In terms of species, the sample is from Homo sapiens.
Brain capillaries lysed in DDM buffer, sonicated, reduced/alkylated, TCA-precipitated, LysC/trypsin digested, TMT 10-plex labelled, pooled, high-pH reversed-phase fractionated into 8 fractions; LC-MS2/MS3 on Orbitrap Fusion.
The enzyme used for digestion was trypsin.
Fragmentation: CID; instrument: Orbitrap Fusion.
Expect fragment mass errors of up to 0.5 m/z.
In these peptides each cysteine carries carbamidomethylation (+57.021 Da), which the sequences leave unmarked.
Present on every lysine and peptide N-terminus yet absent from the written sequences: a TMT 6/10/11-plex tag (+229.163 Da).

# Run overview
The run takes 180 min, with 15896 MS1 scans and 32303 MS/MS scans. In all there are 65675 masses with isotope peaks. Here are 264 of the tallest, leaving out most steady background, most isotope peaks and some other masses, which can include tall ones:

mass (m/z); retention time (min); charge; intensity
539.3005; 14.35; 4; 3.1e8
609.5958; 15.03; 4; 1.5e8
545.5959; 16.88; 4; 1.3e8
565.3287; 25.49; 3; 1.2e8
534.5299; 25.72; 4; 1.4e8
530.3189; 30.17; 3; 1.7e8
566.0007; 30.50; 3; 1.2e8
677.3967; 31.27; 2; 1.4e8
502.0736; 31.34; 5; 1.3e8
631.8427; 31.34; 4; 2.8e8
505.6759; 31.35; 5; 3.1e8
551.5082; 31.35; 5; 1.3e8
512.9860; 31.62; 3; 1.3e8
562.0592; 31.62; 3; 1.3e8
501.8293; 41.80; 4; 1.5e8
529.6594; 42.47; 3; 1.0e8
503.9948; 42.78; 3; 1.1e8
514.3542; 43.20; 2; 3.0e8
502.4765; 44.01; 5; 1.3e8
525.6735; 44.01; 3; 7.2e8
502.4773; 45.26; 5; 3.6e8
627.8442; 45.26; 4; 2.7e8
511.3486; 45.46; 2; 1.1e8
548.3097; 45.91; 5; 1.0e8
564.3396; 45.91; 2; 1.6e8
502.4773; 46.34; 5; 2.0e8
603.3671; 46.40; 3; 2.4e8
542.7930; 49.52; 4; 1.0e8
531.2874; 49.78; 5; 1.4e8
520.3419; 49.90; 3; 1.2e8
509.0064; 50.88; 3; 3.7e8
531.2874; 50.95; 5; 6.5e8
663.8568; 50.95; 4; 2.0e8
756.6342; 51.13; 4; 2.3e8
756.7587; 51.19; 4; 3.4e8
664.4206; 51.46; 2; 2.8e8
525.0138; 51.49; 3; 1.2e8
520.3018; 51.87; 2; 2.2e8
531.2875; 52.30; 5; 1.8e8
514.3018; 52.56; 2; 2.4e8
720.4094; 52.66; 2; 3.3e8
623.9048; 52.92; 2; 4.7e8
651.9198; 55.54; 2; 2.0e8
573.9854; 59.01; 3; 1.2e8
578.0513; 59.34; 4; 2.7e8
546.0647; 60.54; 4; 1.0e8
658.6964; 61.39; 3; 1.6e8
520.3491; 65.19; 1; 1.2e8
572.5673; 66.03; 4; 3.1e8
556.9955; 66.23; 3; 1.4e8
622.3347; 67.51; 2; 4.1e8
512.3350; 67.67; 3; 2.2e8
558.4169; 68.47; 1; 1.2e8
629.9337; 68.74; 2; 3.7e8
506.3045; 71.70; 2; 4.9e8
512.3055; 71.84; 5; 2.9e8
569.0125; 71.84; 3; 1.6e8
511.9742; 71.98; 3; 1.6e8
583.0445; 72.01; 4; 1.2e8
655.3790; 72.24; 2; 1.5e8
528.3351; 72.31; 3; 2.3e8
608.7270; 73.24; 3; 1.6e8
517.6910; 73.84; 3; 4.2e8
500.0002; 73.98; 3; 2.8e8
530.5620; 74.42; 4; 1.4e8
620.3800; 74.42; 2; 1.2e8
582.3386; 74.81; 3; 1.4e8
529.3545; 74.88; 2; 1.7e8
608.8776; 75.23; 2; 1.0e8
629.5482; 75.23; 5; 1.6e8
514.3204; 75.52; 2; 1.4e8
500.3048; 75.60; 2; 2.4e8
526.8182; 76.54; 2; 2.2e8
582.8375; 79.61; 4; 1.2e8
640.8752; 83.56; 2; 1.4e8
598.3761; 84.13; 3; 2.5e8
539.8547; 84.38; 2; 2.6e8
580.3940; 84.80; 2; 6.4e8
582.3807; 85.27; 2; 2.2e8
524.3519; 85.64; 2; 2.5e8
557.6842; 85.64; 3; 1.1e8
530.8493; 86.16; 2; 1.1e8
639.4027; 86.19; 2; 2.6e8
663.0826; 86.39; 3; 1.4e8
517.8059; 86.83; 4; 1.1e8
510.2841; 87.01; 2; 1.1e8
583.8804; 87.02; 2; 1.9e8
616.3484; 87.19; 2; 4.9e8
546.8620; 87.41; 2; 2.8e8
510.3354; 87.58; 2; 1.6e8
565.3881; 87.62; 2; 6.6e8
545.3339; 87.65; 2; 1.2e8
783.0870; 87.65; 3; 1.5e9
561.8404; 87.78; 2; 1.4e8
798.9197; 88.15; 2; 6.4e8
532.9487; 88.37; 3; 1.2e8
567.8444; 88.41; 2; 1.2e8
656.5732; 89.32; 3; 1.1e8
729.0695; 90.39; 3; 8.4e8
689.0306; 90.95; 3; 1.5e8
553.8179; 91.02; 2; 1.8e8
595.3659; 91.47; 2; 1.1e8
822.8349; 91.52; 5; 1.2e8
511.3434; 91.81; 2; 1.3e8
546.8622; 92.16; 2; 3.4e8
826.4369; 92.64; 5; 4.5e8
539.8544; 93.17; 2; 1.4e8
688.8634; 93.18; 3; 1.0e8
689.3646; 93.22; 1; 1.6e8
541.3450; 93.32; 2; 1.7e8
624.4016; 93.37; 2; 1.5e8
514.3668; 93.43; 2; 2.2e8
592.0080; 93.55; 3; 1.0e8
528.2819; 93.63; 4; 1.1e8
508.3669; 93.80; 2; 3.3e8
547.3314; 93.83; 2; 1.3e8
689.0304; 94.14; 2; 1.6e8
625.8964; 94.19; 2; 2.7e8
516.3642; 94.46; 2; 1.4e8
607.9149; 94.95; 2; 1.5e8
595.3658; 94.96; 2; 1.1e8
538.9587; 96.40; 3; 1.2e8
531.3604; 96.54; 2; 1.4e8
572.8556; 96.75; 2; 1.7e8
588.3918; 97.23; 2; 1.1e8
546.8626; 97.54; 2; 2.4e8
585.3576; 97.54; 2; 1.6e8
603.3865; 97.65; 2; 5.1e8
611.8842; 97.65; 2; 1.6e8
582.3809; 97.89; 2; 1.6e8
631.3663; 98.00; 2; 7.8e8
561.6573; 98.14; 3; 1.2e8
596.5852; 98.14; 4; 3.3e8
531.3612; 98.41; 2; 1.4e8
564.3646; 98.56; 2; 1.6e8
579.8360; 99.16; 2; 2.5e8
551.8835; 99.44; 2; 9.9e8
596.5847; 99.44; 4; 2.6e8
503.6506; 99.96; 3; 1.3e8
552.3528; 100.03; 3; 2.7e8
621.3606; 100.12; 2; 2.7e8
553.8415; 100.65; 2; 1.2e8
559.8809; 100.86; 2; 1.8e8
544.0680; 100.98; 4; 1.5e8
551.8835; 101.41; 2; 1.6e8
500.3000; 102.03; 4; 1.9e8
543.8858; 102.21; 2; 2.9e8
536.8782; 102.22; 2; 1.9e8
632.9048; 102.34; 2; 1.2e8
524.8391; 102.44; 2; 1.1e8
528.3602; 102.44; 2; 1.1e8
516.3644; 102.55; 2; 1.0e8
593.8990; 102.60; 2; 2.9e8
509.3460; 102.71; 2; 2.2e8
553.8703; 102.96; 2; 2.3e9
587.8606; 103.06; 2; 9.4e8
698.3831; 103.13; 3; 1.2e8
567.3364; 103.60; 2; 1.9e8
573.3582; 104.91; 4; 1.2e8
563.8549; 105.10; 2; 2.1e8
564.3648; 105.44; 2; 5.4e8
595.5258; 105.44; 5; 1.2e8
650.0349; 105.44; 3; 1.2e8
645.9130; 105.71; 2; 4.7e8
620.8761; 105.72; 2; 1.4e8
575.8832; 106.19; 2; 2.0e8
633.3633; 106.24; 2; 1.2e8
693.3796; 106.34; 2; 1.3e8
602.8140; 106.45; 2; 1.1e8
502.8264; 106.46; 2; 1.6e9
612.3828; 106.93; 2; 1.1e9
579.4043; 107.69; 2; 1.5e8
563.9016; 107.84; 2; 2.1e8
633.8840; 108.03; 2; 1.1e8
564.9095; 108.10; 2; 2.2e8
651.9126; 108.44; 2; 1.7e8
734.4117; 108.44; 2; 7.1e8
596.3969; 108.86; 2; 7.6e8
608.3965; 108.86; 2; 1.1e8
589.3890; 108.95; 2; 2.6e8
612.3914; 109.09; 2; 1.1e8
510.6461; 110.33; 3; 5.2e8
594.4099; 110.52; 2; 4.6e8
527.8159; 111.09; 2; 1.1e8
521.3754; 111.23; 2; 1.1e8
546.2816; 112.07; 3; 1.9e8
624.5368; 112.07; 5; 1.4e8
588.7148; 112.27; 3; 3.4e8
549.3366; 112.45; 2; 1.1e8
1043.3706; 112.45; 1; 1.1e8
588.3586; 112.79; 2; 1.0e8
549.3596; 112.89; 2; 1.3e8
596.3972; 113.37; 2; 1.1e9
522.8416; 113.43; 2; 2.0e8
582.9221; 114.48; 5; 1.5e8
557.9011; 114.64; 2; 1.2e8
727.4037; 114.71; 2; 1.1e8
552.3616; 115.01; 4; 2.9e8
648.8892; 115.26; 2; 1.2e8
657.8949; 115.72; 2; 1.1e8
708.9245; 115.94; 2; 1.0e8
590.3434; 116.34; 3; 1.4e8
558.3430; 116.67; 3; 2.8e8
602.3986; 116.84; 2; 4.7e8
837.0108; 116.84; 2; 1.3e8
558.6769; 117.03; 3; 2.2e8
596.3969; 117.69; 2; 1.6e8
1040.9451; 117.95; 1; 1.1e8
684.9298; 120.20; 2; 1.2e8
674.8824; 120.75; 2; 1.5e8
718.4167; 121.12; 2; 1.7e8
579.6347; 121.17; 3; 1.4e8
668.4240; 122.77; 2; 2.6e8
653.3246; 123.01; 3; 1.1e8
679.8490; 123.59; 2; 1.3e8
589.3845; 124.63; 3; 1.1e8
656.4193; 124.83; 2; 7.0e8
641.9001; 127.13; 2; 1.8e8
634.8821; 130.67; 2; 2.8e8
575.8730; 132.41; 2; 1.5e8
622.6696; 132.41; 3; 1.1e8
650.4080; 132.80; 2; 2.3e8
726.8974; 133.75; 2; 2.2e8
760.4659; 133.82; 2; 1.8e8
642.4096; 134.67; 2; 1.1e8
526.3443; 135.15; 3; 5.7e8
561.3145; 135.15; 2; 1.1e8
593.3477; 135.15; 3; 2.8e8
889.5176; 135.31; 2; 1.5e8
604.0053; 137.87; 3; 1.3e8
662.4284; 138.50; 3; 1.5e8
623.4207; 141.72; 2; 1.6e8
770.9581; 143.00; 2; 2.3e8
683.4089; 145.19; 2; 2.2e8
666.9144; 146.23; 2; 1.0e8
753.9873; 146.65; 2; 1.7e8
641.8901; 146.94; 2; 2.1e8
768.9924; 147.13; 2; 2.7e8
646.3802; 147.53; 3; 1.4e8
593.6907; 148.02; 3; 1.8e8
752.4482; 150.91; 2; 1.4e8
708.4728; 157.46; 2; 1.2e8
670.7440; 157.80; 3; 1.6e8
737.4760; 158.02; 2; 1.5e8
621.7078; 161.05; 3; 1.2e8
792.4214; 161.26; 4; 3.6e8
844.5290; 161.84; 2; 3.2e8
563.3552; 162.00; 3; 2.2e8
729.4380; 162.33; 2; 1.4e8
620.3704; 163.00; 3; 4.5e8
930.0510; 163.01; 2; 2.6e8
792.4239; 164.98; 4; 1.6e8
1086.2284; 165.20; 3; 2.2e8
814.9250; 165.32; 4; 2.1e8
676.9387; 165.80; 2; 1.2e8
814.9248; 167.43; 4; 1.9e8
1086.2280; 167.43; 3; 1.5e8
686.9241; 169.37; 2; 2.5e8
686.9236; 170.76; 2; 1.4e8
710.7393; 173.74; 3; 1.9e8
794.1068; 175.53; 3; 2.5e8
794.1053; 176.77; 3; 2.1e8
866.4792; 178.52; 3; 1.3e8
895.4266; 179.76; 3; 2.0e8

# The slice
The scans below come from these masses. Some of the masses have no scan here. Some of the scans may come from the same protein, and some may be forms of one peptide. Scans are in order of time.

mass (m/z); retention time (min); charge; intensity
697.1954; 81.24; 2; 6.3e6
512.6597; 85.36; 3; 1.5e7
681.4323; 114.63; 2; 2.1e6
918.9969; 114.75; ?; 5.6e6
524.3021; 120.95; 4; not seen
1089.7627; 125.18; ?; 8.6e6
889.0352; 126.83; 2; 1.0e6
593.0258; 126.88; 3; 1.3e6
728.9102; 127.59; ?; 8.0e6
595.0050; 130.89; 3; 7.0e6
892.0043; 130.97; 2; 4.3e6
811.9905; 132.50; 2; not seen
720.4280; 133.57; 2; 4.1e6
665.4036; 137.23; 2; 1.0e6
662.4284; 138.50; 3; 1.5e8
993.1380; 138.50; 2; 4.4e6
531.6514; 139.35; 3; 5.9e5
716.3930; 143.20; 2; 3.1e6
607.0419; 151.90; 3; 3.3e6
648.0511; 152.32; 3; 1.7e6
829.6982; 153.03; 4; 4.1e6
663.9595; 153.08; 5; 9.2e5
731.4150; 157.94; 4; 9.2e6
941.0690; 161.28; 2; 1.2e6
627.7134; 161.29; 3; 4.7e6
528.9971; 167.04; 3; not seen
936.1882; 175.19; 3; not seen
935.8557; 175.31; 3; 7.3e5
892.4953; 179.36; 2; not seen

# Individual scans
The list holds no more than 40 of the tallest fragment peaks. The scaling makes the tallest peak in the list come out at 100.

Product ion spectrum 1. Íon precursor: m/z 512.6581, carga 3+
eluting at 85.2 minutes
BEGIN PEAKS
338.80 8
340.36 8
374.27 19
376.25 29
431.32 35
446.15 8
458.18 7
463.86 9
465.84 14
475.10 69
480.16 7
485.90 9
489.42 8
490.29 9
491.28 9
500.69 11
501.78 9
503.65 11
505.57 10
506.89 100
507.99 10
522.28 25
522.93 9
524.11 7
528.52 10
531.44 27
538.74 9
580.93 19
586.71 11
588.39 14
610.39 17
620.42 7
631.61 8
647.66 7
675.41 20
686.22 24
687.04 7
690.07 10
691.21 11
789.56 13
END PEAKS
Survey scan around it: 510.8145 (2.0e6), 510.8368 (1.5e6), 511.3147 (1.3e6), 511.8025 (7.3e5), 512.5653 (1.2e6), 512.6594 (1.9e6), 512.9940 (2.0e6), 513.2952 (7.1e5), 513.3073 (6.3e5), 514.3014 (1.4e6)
Peptide call: LPGLHNSLVK
Conf.: high, 90%
Protein: von Willebrand factor (VWF, P04275)
Annotated peaks: b5++ = 374.27 | y1 = 376.25 | b6++ = 431.32 | y6++ = 463.86 | b7++ = 475.10 | precursor-H2O+++ = 506.89 | b8-H2O++ = 522.28 | b8++ = 531.44 | b9++ = 580.93 | y3 = 588.39 | b4 = 610.39 | y4 = 675.41 | y5 = 789.56

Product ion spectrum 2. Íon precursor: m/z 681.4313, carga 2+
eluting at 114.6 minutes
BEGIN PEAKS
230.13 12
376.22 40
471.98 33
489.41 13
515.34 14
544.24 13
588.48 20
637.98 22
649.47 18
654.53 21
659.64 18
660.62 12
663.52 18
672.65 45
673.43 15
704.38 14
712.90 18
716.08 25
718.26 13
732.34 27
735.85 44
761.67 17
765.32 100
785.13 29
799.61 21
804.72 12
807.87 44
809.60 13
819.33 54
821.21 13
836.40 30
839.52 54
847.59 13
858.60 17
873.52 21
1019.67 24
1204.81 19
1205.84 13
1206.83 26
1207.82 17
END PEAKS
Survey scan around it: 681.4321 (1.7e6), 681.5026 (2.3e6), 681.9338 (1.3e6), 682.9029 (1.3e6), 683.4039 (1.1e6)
Peptide call: LTAMQVLK
Conf.: very high, 99%
Protein: Ribosomal protein S6 kinase alpha-2 (RPS6KA2, Q15349)
Annotated peaks: y1 = 376.22 | y2 = 489.41 | b3 = 515.34 | y3 = 588.48 | precursor-H2O++ = 672.65 | y5 = 847.59 | b6 = 873.52 | y7 = 1019.67

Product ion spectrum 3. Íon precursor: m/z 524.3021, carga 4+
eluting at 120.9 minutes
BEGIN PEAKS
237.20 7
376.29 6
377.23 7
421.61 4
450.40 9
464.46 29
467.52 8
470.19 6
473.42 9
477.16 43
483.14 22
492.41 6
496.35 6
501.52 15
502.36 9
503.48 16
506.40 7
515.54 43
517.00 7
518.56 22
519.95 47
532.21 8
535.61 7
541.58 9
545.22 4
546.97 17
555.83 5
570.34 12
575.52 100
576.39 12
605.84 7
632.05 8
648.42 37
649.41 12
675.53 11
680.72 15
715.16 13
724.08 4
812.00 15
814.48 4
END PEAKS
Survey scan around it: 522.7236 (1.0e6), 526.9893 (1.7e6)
Peptide call: SIAFPSIGSGRN[Deamidated]GFPK
Conf.: high, 85%
Other possibilities: none of these [very low, 15%]
Protein: Core histone macro-H2A.1 (MACROH2A1, O75367)
Annotated peaks: y2++ = 237.20 | y1 = 376.29 | y2 or a3 = 473.42 | b3 = 501.52 | y7++ = 503.48 | precursor-H2O++++ = 519.95 | y13+++ = 532.21 | y8++ = 546.97 | y14+++ = 555.83 | y9++ = 575.52 | y10++ = 632.05 | b4 = 648.42 | b4 isotope = 649.41 | y11++ = 675.53 | y12-H2O++ = 715.16 | y12++ = 724.08 | b6-H2O = 814.48

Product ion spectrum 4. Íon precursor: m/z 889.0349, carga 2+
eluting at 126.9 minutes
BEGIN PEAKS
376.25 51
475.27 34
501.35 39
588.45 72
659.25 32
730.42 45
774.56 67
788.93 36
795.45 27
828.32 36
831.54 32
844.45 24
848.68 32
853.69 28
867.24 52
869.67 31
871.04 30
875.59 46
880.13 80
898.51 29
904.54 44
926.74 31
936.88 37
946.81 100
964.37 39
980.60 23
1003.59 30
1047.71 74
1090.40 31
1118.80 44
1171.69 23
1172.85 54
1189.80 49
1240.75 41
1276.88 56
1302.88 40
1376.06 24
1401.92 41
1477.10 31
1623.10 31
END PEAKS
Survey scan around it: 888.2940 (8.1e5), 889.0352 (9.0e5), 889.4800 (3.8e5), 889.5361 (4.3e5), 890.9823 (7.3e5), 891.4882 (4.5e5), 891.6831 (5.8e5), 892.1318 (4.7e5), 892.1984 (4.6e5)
Peptide call: ATVSAATATWLVK
Conf.: very high, 99%
Protein: RUS family member 1 (RUSF1, Q96GQ5)
Annotated peaks: y1 = 376.25 | y2 = 475.27 | b3 = 501.35 | y3 or b4 = 588.45 | b5 = 659.25 | b6 = 730.42 | y4 = 774.56 | b7 = 831.54 | y5 = 875.59 | precursor-H2O++ = 880.13 | y6 = 946.81 | b9 = 1003.59 | y7 = 1047.71 | y8 = 1118.80 | b10-H2O or y9-H2O = 1171.69 | y9 = 1189.80 | y10 = 1276.88 | b11 = 1302.88 | y11 = 1376.06 | b12 = 1401.92 | y12 = 1477.10

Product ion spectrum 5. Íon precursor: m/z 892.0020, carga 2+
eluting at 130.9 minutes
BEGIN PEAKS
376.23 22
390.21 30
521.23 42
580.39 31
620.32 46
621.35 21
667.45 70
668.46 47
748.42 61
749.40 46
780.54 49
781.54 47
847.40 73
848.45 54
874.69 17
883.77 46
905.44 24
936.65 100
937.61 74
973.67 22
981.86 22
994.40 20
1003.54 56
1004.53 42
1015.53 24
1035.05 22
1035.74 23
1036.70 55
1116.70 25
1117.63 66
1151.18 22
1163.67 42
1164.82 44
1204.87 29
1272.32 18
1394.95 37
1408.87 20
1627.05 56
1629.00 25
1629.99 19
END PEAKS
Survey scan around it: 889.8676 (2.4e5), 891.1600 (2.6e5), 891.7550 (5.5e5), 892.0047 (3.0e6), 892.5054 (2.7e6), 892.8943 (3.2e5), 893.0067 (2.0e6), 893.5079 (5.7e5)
Peptide call: CMVQVGVISGFK
Conf.: very high, 99%
Protein: von Willebrand factor (VWF, P04275)
Annotated peaks: y1 = 376.23 | b1 = 390.21 | b2 = 521.23 | y3 = 580.39 | b3 = 620.32 | b3 isotope = 621.35 | y4 = 667.45 | b4 = 748.42 | y5 = 780.54 | b5 = 847.40 | y7 = 936.65 | y7 isotope = 937.61 | b7 = 1003.54 | b7 isotope = 1004.53 | y8 = 1035.74 | b8 = 1116.70 | y9 = 1163.67

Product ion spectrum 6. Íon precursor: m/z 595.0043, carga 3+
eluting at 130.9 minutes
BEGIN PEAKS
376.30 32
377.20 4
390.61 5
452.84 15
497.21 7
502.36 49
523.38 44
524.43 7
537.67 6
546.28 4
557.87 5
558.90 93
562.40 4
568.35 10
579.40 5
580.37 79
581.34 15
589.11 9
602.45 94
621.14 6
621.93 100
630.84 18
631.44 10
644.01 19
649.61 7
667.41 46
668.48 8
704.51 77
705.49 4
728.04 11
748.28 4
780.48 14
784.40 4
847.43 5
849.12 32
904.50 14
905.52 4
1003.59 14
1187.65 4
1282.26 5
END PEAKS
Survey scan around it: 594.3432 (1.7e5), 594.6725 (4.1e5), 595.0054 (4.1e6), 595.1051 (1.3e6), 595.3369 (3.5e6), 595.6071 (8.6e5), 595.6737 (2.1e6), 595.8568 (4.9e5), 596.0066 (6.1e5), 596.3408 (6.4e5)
The same neutral mass as scan 5, in a different charge state and at about the same time. Recurring here: that scan's b4, b5, b7, y1, y3, y4 and y5.
Peptide call: CMVQVGVISGFK
Conf.: very high, 99%
Protein: von Willebrand factor (VWF, P04275)
Annotated peaks: y1 = 376.30 | y1 isotope = 377.20 | b6++ = 452.84 | b7++ = 502.36 | y2 = 523.38 | y2 isotope = 524.43 | b8++ = 558.90 | y3-H2O = 562.40 | y3 = 580.37 | y3 isotope = 581.34 | precursor-H2O+++ = 589.11 | b9++ = 602.45 | b10-H2O++ = 621.93 | b10++ = 630.84 | y4 = 667.41 | y4 isotope = 668.48 | b11++ = 704.51 | b4 = 748.28 | y5 = 780.48 | b5 = 847.43 | b6 = 904.50 | b6 isotope = 905.52 | b7 = 1003.59

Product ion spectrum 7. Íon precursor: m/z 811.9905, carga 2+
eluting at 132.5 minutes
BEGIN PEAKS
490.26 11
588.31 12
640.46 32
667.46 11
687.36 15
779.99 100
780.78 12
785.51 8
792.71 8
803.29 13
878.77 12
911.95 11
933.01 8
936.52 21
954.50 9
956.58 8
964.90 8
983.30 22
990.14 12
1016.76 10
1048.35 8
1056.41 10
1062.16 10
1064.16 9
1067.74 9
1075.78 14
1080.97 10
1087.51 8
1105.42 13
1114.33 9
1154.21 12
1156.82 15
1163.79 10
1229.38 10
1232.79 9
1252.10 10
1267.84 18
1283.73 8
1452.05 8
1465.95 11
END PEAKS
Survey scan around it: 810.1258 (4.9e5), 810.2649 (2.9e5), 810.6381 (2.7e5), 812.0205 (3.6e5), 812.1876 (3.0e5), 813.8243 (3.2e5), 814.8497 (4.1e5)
Relative to scan 5, the neutral mass is about 160.02 Da lighter. Recurring here: that scan's y4, y7 and y9. Shifted by that mass: scan 5's b4 to 588.31 (b3 here), b5 to 687.36 (b4 here), b8 to 956.58 (b7 here).
Peptide call: MVQVGVISGFK
Conf.: very high, 99%
Protein: von Willebrand factor (VWF, P04275)
Annotated peaks: b3 = 588.31 | y4 = 667.46 | b4 = 687.36 | precursor-H2O++ = 803.29 | y7 = 936.52 | b7 = 956.58 | y9 = 1163.79

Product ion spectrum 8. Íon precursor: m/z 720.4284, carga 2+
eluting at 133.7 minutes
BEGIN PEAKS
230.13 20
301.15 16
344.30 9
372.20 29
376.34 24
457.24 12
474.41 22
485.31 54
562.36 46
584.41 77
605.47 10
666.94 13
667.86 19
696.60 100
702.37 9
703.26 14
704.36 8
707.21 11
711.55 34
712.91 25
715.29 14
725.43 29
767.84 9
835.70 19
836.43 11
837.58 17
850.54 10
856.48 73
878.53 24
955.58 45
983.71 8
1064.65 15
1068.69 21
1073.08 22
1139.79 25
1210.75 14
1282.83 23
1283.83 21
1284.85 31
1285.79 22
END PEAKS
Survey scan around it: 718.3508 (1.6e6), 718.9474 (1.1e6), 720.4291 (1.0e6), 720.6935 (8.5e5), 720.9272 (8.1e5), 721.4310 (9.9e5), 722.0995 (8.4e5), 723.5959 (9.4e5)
Peptide call: AALVMYWK
Conf.: very high, 99%
Protein: Wolframin (WFS1, O76024)
Annotated peaks: b1 = 301.15 | a2 = 344.30 | b2 = 372.20 | y1 = 376.34 | a3 = 457.24 | b3 = 485.31 | y2 = 562.36 | b4 = 584.41 | precursor-H2O++ = 711.55 | y3 = 725.43 | a6 = 850.54 | y4 = 856.48 | b6 = 878.53 | y5 = 955.58 | b7 = 1064.65 | y6 = 1068.69 | y7 = 1139.79

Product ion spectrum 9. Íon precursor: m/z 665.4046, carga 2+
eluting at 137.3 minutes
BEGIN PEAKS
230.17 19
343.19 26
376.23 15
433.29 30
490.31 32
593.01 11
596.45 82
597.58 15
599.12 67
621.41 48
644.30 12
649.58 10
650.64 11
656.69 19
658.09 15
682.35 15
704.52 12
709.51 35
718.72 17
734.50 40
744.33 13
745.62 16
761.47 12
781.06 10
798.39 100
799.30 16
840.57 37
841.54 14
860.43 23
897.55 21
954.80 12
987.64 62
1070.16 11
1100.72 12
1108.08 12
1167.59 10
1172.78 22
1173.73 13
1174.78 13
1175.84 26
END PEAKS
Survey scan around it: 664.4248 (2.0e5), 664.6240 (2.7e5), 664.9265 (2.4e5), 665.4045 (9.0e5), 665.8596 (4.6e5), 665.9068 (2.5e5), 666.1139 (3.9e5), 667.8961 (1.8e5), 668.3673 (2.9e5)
Peptide call: LFMIYGK
Conf.: very high, 99%
Protein: Oxysterol-binding protein-related protein 2 (OSBPL2, Q9H1P3)
Annotated peaks: b1 = 343.19 | y1 = 376.23 | y2 = 433.29 | b2 = 490.31 | y3 = 596.45 | y3 isotope = 597.58 | b3 = 621.41 | precursor-H2O++ = 656.69 | y4 = 709.51 | b4 = 734.50 | y5 = 840.57 | y5 isotope = 841.54 | b5 = 897.55 | y6 = 987.64

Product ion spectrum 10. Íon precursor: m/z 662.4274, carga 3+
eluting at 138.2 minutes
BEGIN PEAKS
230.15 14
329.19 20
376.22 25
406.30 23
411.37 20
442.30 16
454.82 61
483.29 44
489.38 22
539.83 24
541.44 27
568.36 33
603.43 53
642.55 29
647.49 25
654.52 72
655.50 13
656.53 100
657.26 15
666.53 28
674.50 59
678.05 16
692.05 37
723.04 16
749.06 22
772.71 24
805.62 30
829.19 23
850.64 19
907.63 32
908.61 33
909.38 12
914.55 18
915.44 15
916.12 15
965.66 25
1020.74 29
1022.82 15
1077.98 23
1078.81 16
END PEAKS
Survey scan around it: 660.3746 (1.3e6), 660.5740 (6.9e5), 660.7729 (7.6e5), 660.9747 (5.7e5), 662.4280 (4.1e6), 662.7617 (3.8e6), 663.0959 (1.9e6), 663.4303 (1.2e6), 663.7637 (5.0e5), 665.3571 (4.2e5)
Peptide call: VIVIPVGIGPHANLK
Conf.: very high, 99%
Protein: von Willebrand factor (VWF, P04275)
Annotated peaks: b1 = 329.19 | y1 = 376.22 | y5++ = 406.30 | b2 = 442.30 | y7++ = 483.29 | y2 = 489.38 | y8++ = 539.83 | b3 = 541.44 | y9++ = 568.36 | y3 = 603.43 | b11-H2O++ = 647.49 | b4 = 654.52 | b4 isotope = 655.50 | y11++ = 666.53 | y4 = 674.50 | b12++ = 692.05 | y12++ = 723.04 | b13++ = 749.06 | y13++ = 772.71 | b14++ = 805.62 | y14++ = 829.19 | b6 = 850.64 | b7 = 907.63 | y6 = 908.61 | y7 = 965.66 | b8 = 1020.74

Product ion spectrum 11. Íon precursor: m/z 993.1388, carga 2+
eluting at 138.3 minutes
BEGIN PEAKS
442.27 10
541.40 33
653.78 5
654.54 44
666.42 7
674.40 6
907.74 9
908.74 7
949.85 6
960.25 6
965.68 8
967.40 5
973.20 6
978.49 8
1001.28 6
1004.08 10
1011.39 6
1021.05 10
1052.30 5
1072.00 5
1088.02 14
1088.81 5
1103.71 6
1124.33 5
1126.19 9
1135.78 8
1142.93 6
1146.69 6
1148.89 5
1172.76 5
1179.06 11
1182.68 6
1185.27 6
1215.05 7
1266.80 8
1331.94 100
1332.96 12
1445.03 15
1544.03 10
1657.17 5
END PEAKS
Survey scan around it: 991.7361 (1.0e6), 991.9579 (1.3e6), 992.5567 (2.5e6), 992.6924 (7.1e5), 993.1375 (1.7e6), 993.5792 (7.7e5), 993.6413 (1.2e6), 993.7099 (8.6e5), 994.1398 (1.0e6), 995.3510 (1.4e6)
The same neutral mass as scan 10, at another charge and at about the same time. The peaks in common include that scan's b2, b3, b4, b7, y4, y7 and y11++.
Peptide call: VIVIPVGIGPHANLK
Conf.: very high, 99%
Protein: von Willebrand factor (VWF, P04275)
Annotated peaks: b2 = 442.27 | b3 = 541.40 | b4 = 654.54 | y11++ = 666.42 | y4 = 674.40 | b7 = 907.74 | y7 = 965.68 | y9 = 1135.78 | y11 = 1331.94 | y11 isotope = 1332.96 | y12 = 1445.03 | y13 = 1544.03 | y14 = 1657.17

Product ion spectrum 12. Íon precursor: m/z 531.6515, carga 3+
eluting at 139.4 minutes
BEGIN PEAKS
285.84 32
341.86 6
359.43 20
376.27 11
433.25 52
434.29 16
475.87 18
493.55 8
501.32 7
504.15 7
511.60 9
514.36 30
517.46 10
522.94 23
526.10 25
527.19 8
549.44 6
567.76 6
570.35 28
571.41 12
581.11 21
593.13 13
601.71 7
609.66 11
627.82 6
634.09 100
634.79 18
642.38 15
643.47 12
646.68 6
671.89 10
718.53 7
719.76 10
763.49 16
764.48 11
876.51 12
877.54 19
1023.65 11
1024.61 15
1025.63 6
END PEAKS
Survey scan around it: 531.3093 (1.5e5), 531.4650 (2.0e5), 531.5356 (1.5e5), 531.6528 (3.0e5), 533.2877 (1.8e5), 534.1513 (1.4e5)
Peptide call: FIAMALFHGK
Conf.: very high, 99%
Protein: E3 ubiquitin-protein ligase Itchy homolog (ITCH, Q96J02) (or a close relative)
Annotated peaks: y3++ = 285.84 | y4++ = 359.43 | y1 = 376.27 | y2 = 433.25 | y2 isotope = 434.29 | y3 = 570.35 | y3 isotope = 571.41 | b8++ = 581.11 | b9++ = 609.66 | b5 = 763.49 | b6 = 876.51 | b7 = 1023.65

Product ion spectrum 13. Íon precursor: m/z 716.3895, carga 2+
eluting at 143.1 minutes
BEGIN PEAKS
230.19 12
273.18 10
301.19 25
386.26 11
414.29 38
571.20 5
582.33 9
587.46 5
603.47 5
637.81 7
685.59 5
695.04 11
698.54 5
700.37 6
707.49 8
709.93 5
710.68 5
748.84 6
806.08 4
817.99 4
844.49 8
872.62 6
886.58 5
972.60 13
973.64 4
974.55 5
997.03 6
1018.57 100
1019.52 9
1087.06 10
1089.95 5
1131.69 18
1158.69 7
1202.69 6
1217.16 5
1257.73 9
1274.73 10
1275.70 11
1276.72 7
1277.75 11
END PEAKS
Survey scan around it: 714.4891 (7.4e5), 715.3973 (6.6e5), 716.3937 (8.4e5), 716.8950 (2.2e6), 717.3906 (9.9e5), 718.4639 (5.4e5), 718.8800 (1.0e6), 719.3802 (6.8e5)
Peptide call: ALPAMMQWVR
Conf.: high, 90%
Protein: PI-PLC X domain-containing protein 3 (PLCXD3, Q63HM9)
Annotated peaks: a1 = 273.18 | b1 = 301.19 | a2 = 386.26 | b2 = 414.29 | b4 = 582.33 | precursor-H2O++ = 707.49 | b6 = 844.49 | b7 = 972.60 | b7 isotope = 973.64 | y8 = 1018.57 | y8 isotope = 1019.52 | y9 = 1131.69 | b8 = 1158.69 | b9 = 1257.73

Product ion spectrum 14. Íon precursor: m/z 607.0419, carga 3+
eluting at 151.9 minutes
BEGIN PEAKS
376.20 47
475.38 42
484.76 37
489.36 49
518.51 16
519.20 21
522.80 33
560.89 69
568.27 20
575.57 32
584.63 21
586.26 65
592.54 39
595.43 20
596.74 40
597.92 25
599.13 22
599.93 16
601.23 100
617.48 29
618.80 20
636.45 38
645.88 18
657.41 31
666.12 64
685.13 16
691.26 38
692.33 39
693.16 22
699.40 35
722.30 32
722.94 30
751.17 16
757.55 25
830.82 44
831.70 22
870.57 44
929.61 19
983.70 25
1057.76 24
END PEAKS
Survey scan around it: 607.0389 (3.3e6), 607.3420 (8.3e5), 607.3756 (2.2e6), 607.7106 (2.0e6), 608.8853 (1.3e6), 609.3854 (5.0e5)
Peptide call: RDLQLLSQFLK
Conf.: high, 90%
Protein: Adhesion G-protein coupled receptor G1 (ADGRG1, Q9Y653)
Annotated peaks: y1 = 376.20 | b6++ = 484.76 | y2 = 489.36 | a3 = 586.26 | b8++ = 592.54 | precursor-H2O+++ = 601.23 | y3 = 636.45 | b9++ = 666.12 | b10++ = 722.30

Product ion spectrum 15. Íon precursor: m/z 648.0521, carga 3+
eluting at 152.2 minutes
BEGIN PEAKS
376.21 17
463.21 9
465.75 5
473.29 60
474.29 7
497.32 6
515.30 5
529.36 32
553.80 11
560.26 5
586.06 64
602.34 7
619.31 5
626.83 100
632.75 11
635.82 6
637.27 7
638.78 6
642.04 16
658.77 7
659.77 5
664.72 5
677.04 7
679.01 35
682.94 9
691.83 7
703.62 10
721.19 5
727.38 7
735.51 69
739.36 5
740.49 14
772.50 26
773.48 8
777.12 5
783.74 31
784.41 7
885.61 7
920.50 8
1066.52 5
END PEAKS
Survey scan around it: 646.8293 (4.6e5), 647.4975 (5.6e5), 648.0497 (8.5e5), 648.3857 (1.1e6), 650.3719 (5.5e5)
Peptide call: M[Oxidation]PLYGLHLWLPK
Conf.: very high, 99%
Protein: NADH-ubiquinone oxidoreductase chain 4 (MT-ND4, P03905)
Annotated peaks: y1 = 376.21 | y2 = 473.29 | b2 = 474.29 | b7++ = 529.36 | b8++ = 586.06 | precursor-H2O+++ = 642.04 | b9++ = 679.01 | y4 = 772.50 | y4 isotope = 773.48 | y11++ or b11++ = 783.74 | y5 = 885.61 | b6 = 920.50

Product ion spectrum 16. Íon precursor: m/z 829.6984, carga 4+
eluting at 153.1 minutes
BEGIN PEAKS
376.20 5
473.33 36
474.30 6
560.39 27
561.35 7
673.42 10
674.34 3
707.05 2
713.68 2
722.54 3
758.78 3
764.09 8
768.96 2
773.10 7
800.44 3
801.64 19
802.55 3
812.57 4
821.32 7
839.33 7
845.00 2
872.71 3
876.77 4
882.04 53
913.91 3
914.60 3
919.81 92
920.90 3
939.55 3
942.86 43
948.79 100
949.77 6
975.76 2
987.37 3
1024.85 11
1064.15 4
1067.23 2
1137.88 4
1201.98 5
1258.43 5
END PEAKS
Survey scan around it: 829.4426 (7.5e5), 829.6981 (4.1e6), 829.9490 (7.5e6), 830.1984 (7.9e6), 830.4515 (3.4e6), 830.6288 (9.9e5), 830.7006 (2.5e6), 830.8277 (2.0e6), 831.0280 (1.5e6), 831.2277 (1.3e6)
Peptide call: FNHLGHIFTFTPQNNEFQLQLSPK
Conf.: very high, 99%
Protein: von Willebrand factor (VWF, P04275)
Annotated peaks: y1 = 376.20 | y2 = 473.33 | y3 = 560.39 | y3 isotope = 561.35 | y4 = 673.42 | y4 isotope = 674.34 | b10++ = 722.54 | b11++ = 773.10 | y5 or b18+++ = 801.64 | b12-H2O++ = 812.57 | b20+++ = 882.04 | y6 = 914.60 | b21+++ = 919.81 | b14++ or y22+++ = 942.86 | b22+++ = 948.79 | b16++ = 1064.15

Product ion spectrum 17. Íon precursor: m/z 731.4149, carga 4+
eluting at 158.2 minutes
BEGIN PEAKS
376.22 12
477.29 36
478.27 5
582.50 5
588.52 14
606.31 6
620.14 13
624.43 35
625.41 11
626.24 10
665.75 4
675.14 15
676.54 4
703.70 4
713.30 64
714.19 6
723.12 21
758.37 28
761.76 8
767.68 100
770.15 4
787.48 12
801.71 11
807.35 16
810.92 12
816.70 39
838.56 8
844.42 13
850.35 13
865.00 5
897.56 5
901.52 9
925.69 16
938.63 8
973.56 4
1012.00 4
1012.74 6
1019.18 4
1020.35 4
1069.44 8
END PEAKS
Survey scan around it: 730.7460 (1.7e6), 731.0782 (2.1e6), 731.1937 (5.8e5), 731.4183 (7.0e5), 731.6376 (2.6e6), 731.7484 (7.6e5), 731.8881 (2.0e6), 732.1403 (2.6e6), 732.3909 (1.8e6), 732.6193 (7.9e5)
Peptide call: no confident match

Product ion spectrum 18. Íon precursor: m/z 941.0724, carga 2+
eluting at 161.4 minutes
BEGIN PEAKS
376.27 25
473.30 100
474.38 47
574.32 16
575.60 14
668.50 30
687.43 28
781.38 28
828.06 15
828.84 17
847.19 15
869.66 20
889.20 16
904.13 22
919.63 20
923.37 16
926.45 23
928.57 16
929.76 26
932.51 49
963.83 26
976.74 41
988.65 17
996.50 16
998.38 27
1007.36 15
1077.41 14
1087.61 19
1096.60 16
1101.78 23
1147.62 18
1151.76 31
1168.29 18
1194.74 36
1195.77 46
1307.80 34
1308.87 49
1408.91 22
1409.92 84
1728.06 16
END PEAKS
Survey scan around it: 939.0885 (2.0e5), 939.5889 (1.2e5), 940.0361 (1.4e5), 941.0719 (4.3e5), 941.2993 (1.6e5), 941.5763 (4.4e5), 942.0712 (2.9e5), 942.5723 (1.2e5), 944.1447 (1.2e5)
Peptide call: GSFFISQVVLTPK
Conf.: high, 90%
Protein: PI-PLC X domain-containing protein 3 (PLCXD3, Q63HM9)
Annotated peaks: y1 = 376.27 | y2 = 473.30 | y3 = 574.32 | b4 = 668.50 | y4 = 687.43 | b5 = 781.38 | precursor-H2O++ = 932.51 | b7 = 996.50 | b9 = 1194.74 | b10 = 1307.80 | b11 = 1408.91

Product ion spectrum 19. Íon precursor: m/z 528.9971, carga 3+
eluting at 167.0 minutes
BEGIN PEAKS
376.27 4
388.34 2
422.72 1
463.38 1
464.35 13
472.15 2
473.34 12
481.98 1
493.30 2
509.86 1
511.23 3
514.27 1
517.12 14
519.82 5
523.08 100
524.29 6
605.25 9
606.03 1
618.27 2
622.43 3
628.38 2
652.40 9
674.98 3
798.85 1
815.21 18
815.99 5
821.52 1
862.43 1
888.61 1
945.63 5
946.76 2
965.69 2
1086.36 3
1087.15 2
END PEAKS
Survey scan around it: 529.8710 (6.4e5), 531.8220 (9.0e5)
Peptide call: VTVVFSTVFK
Conf.: very high, 99%
Protein: Actin-related protein 2/3 complex subunit 2 (ARPC2, O15144)
Annotated peaks: y1 = 376.27 | b5++ = 388.34 | b7-H2O++ = 473.34 | b3-H2O = 511.23 | y7-H2O++ = 519.82 | b9++ or y3-NH3 = 605.25 | y3 = 622.43 | b4 = 628.38 | b6 = 862.43 | b7-H2O = 945.63 | b7-H2O isotope = 946.76

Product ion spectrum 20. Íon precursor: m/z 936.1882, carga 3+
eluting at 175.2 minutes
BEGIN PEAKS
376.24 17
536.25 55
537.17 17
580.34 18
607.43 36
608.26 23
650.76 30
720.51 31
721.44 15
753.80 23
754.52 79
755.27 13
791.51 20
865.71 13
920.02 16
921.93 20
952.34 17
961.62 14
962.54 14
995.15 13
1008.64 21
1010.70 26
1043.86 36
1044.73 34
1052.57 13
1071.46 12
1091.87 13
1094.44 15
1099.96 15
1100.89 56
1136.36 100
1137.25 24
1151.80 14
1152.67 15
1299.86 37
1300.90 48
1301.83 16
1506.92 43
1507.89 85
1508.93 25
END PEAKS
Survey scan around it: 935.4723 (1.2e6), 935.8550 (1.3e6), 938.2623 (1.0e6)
Peptide call: NFYGGN[Deamidated]GIVGAQVPLGAGIALACK
Conf.: very low, 30%
Other possibilities: NFYGGNGIVGAQVPLGAGIALACK at M+1 [very low, 25%]; NFYGGNGIVGAQ[Deamidated]VPLGAGIALACK [very low, 15%]; N[Deamidated]FYGGNGIVGAQVPLGAGIALACK [very low, 10%]; none of these [very low, 20%]
Protein: Pyruvate dehydrogenase E1 component subunit alpha, somatic form, mitochondrial (PDHA1, P08559)
Annotated peaks for the leading candidate: y1 = 376.24 | y2 = 536.25 | y2 isotope = 537.17 | y3 = 607.43 | y11++ = 650.76 | y4 = 720.51 | y4 isotope = 721.44 | b13++ = 754.52 | y5 = 791.51 | b18++ = 952.34 | y7 = 961.62 | b19++ = 1008.64 | b20++ = 1043.86 | b21-H2O++ = 1091.87 | b21++ = 1100.89 | b22++ = 1136.36 | b9 = 1152.67 | y11 = 1299.86 | b13 = 1507.89 | b13 isotope = 1508.93

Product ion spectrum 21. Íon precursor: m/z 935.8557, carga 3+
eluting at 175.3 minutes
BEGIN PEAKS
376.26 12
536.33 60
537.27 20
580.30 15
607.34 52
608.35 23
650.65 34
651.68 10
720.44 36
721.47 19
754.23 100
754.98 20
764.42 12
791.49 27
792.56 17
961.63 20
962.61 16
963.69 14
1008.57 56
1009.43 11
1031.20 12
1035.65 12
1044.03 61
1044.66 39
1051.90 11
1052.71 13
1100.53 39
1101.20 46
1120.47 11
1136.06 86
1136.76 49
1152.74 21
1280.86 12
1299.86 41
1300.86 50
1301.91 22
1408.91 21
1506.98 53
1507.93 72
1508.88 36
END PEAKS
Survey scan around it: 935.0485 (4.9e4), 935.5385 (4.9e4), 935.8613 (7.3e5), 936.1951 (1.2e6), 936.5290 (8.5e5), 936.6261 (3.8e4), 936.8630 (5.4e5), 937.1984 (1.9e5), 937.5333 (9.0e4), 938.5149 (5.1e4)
Peptide call: NFYGGNGIVGAQVPLGAGIALACK
Conf.: high, 90%
Protein: Pyruvate dehydrogenase E1 component subunit alpha, somatic form, mitochondrial (PDHA1, P08559)
Annotated peaks: y1 = 376.26 | y2 = 536.33 | y2 isotope = 537.27 | y3 = 607.34 | y3 isotope = 608.35 | y11++ = 650.65 | y4 = 720.44 | y4 isotope = 721.47 | b13++ = 754.23 | y13++ = 764.42 | y5 = 791.49 | y5 isotope = 792.56 | y7 = 961.63 | b20++ = 1044.03 | b8 = 1052.71 | b21++ = 1100.53 | b22++ = 1136.06 | y11 = 1299.86

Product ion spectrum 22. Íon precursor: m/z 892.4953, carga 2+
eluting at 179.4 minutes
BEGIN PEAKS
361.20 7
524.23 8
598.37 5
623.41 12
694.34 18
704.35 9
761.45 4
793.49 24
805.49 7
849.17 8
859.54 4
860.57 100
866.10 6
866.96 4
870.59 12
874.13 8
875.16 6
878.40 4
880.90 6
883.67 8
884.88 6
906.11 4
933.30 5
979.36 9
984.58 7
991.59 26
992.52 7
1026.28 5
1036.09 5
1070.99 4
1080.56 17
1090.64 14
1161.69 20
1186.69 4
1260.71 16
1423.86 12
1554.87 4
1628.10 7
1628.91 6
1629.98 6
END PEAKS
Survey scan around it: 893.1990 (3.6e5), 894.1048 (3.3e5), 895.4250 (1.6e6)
Peptide call: MYVAVWTPYGVLR
Conf.: high, 95%
Protein: Coagulation factor XIII A chain (F13A1, P00488)
Annotated peaks: b1 = 361.20 | b2 = 524.23 | b3 = 623.41 | b4 = 694.34 | y6 = 704.35 | b5 = 793.49 | y7 = 805.49 | precursor-H2O++ = 883.67 | b6 = 979.36 | y8 = 991.59 | y8 isotope = 992.52 | b7 = 1080.56 | y9 = 1090.64 | y10 = 1161.69 | y11 = 1260.71 | y12 = 1423.86

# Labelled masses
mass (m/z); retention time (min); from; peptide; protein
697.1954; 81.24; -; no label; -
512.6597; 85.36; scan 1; LPGLHNSLVK; VWF
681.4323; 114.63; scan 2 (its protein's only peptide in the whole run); LTAMQVLK; RPS6KA2 (rests on one peptide)
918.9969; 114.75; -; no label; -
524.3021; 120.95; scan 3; SIAFPSIGSGRN[Deamidated]GFPK; MACROH2A1
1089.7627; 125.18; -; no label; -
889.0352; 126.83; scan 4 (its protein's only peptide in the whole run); ATVSAATATWLVK; RUSF1 (rests on one peptide)
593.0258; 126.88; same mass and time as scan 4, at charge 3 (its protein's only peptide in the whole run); ATVSAATATWLVK; RUSF1 (rests on one peptide)
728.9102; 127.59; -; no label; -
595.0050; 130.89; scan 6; CMVQVGVISGFK; VWF
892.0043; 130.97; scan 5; CMVQVGVISGFK; VWF
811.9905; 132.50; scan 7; MVQVGVISGFK; VWF
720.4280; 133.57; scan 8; AALVMYWK; WFS1
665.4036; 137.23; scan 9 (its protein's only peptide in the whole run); LFMIYGK; OSBPL2 (rests on one peptide)
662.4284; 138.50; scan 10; VIVIPVGIGPHANLK; VWF
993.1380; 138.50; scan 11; VIVIPVGIGPHANLK; VWF
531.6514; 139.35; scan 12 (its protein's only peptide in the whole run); FIAMALFHGK; ITCH (or a close relative) (rests on one peptide)
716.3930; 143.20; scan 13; ALPAMMQWVR; PLCXD3
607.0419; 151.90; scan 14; RDLQLLSQFLK; ADGRG1
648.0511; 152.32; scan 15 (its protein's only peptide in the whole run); M[Oxidation]PLYGLHLWLPK; MT-ND4 (rests on one peptide)
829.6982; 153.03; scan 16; FNHLGHIFTFTPQNNEFQLQLSPK; VWF
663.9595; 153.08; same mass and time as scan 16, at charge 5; FNHLGHIFTFTPQNNEFQLQLSPK; VWF
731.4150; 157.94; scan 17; no label; -
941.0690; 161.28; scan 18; GSFFISQVVLTPK; PLCXD3
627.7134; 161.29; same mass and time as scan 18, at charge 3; GSFFISQVVLTPK; PLCXD3
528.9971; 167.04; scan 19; VTVVFSTVFK; ARPC2
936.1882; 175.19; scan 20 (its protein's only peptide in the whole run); NFYGGN[Deamidated]GIVGAQVPLGAGIALACK (modification uncertain); PDHA1 (rests on one peptide)
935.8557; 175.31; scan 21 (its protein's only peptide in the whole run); NFYGGNGIVGAQVPLGAGIALACK; PDHA1 (rests on one peptide)
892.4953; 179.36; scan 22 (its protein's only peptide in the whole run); MYVAVWTPYGVLR; F13A1 (rests on one peptide)

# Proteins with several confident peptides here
- Scans 1, 5, 6, 7, 10, 11 and 16: 5 peptides of von Willebrand factor (VWF, P04275). These scans cover residues 448-457, 1409-1423, 2052-2075 and 2605-2616 of its 2813 residues.
- Scans 13 and 18: 2 peptides of PI-PLC X domain-containing protein 3 (PLCXD3, Q63HM9). These scans cover residues 240-252 and 272-281 of its 321 residues.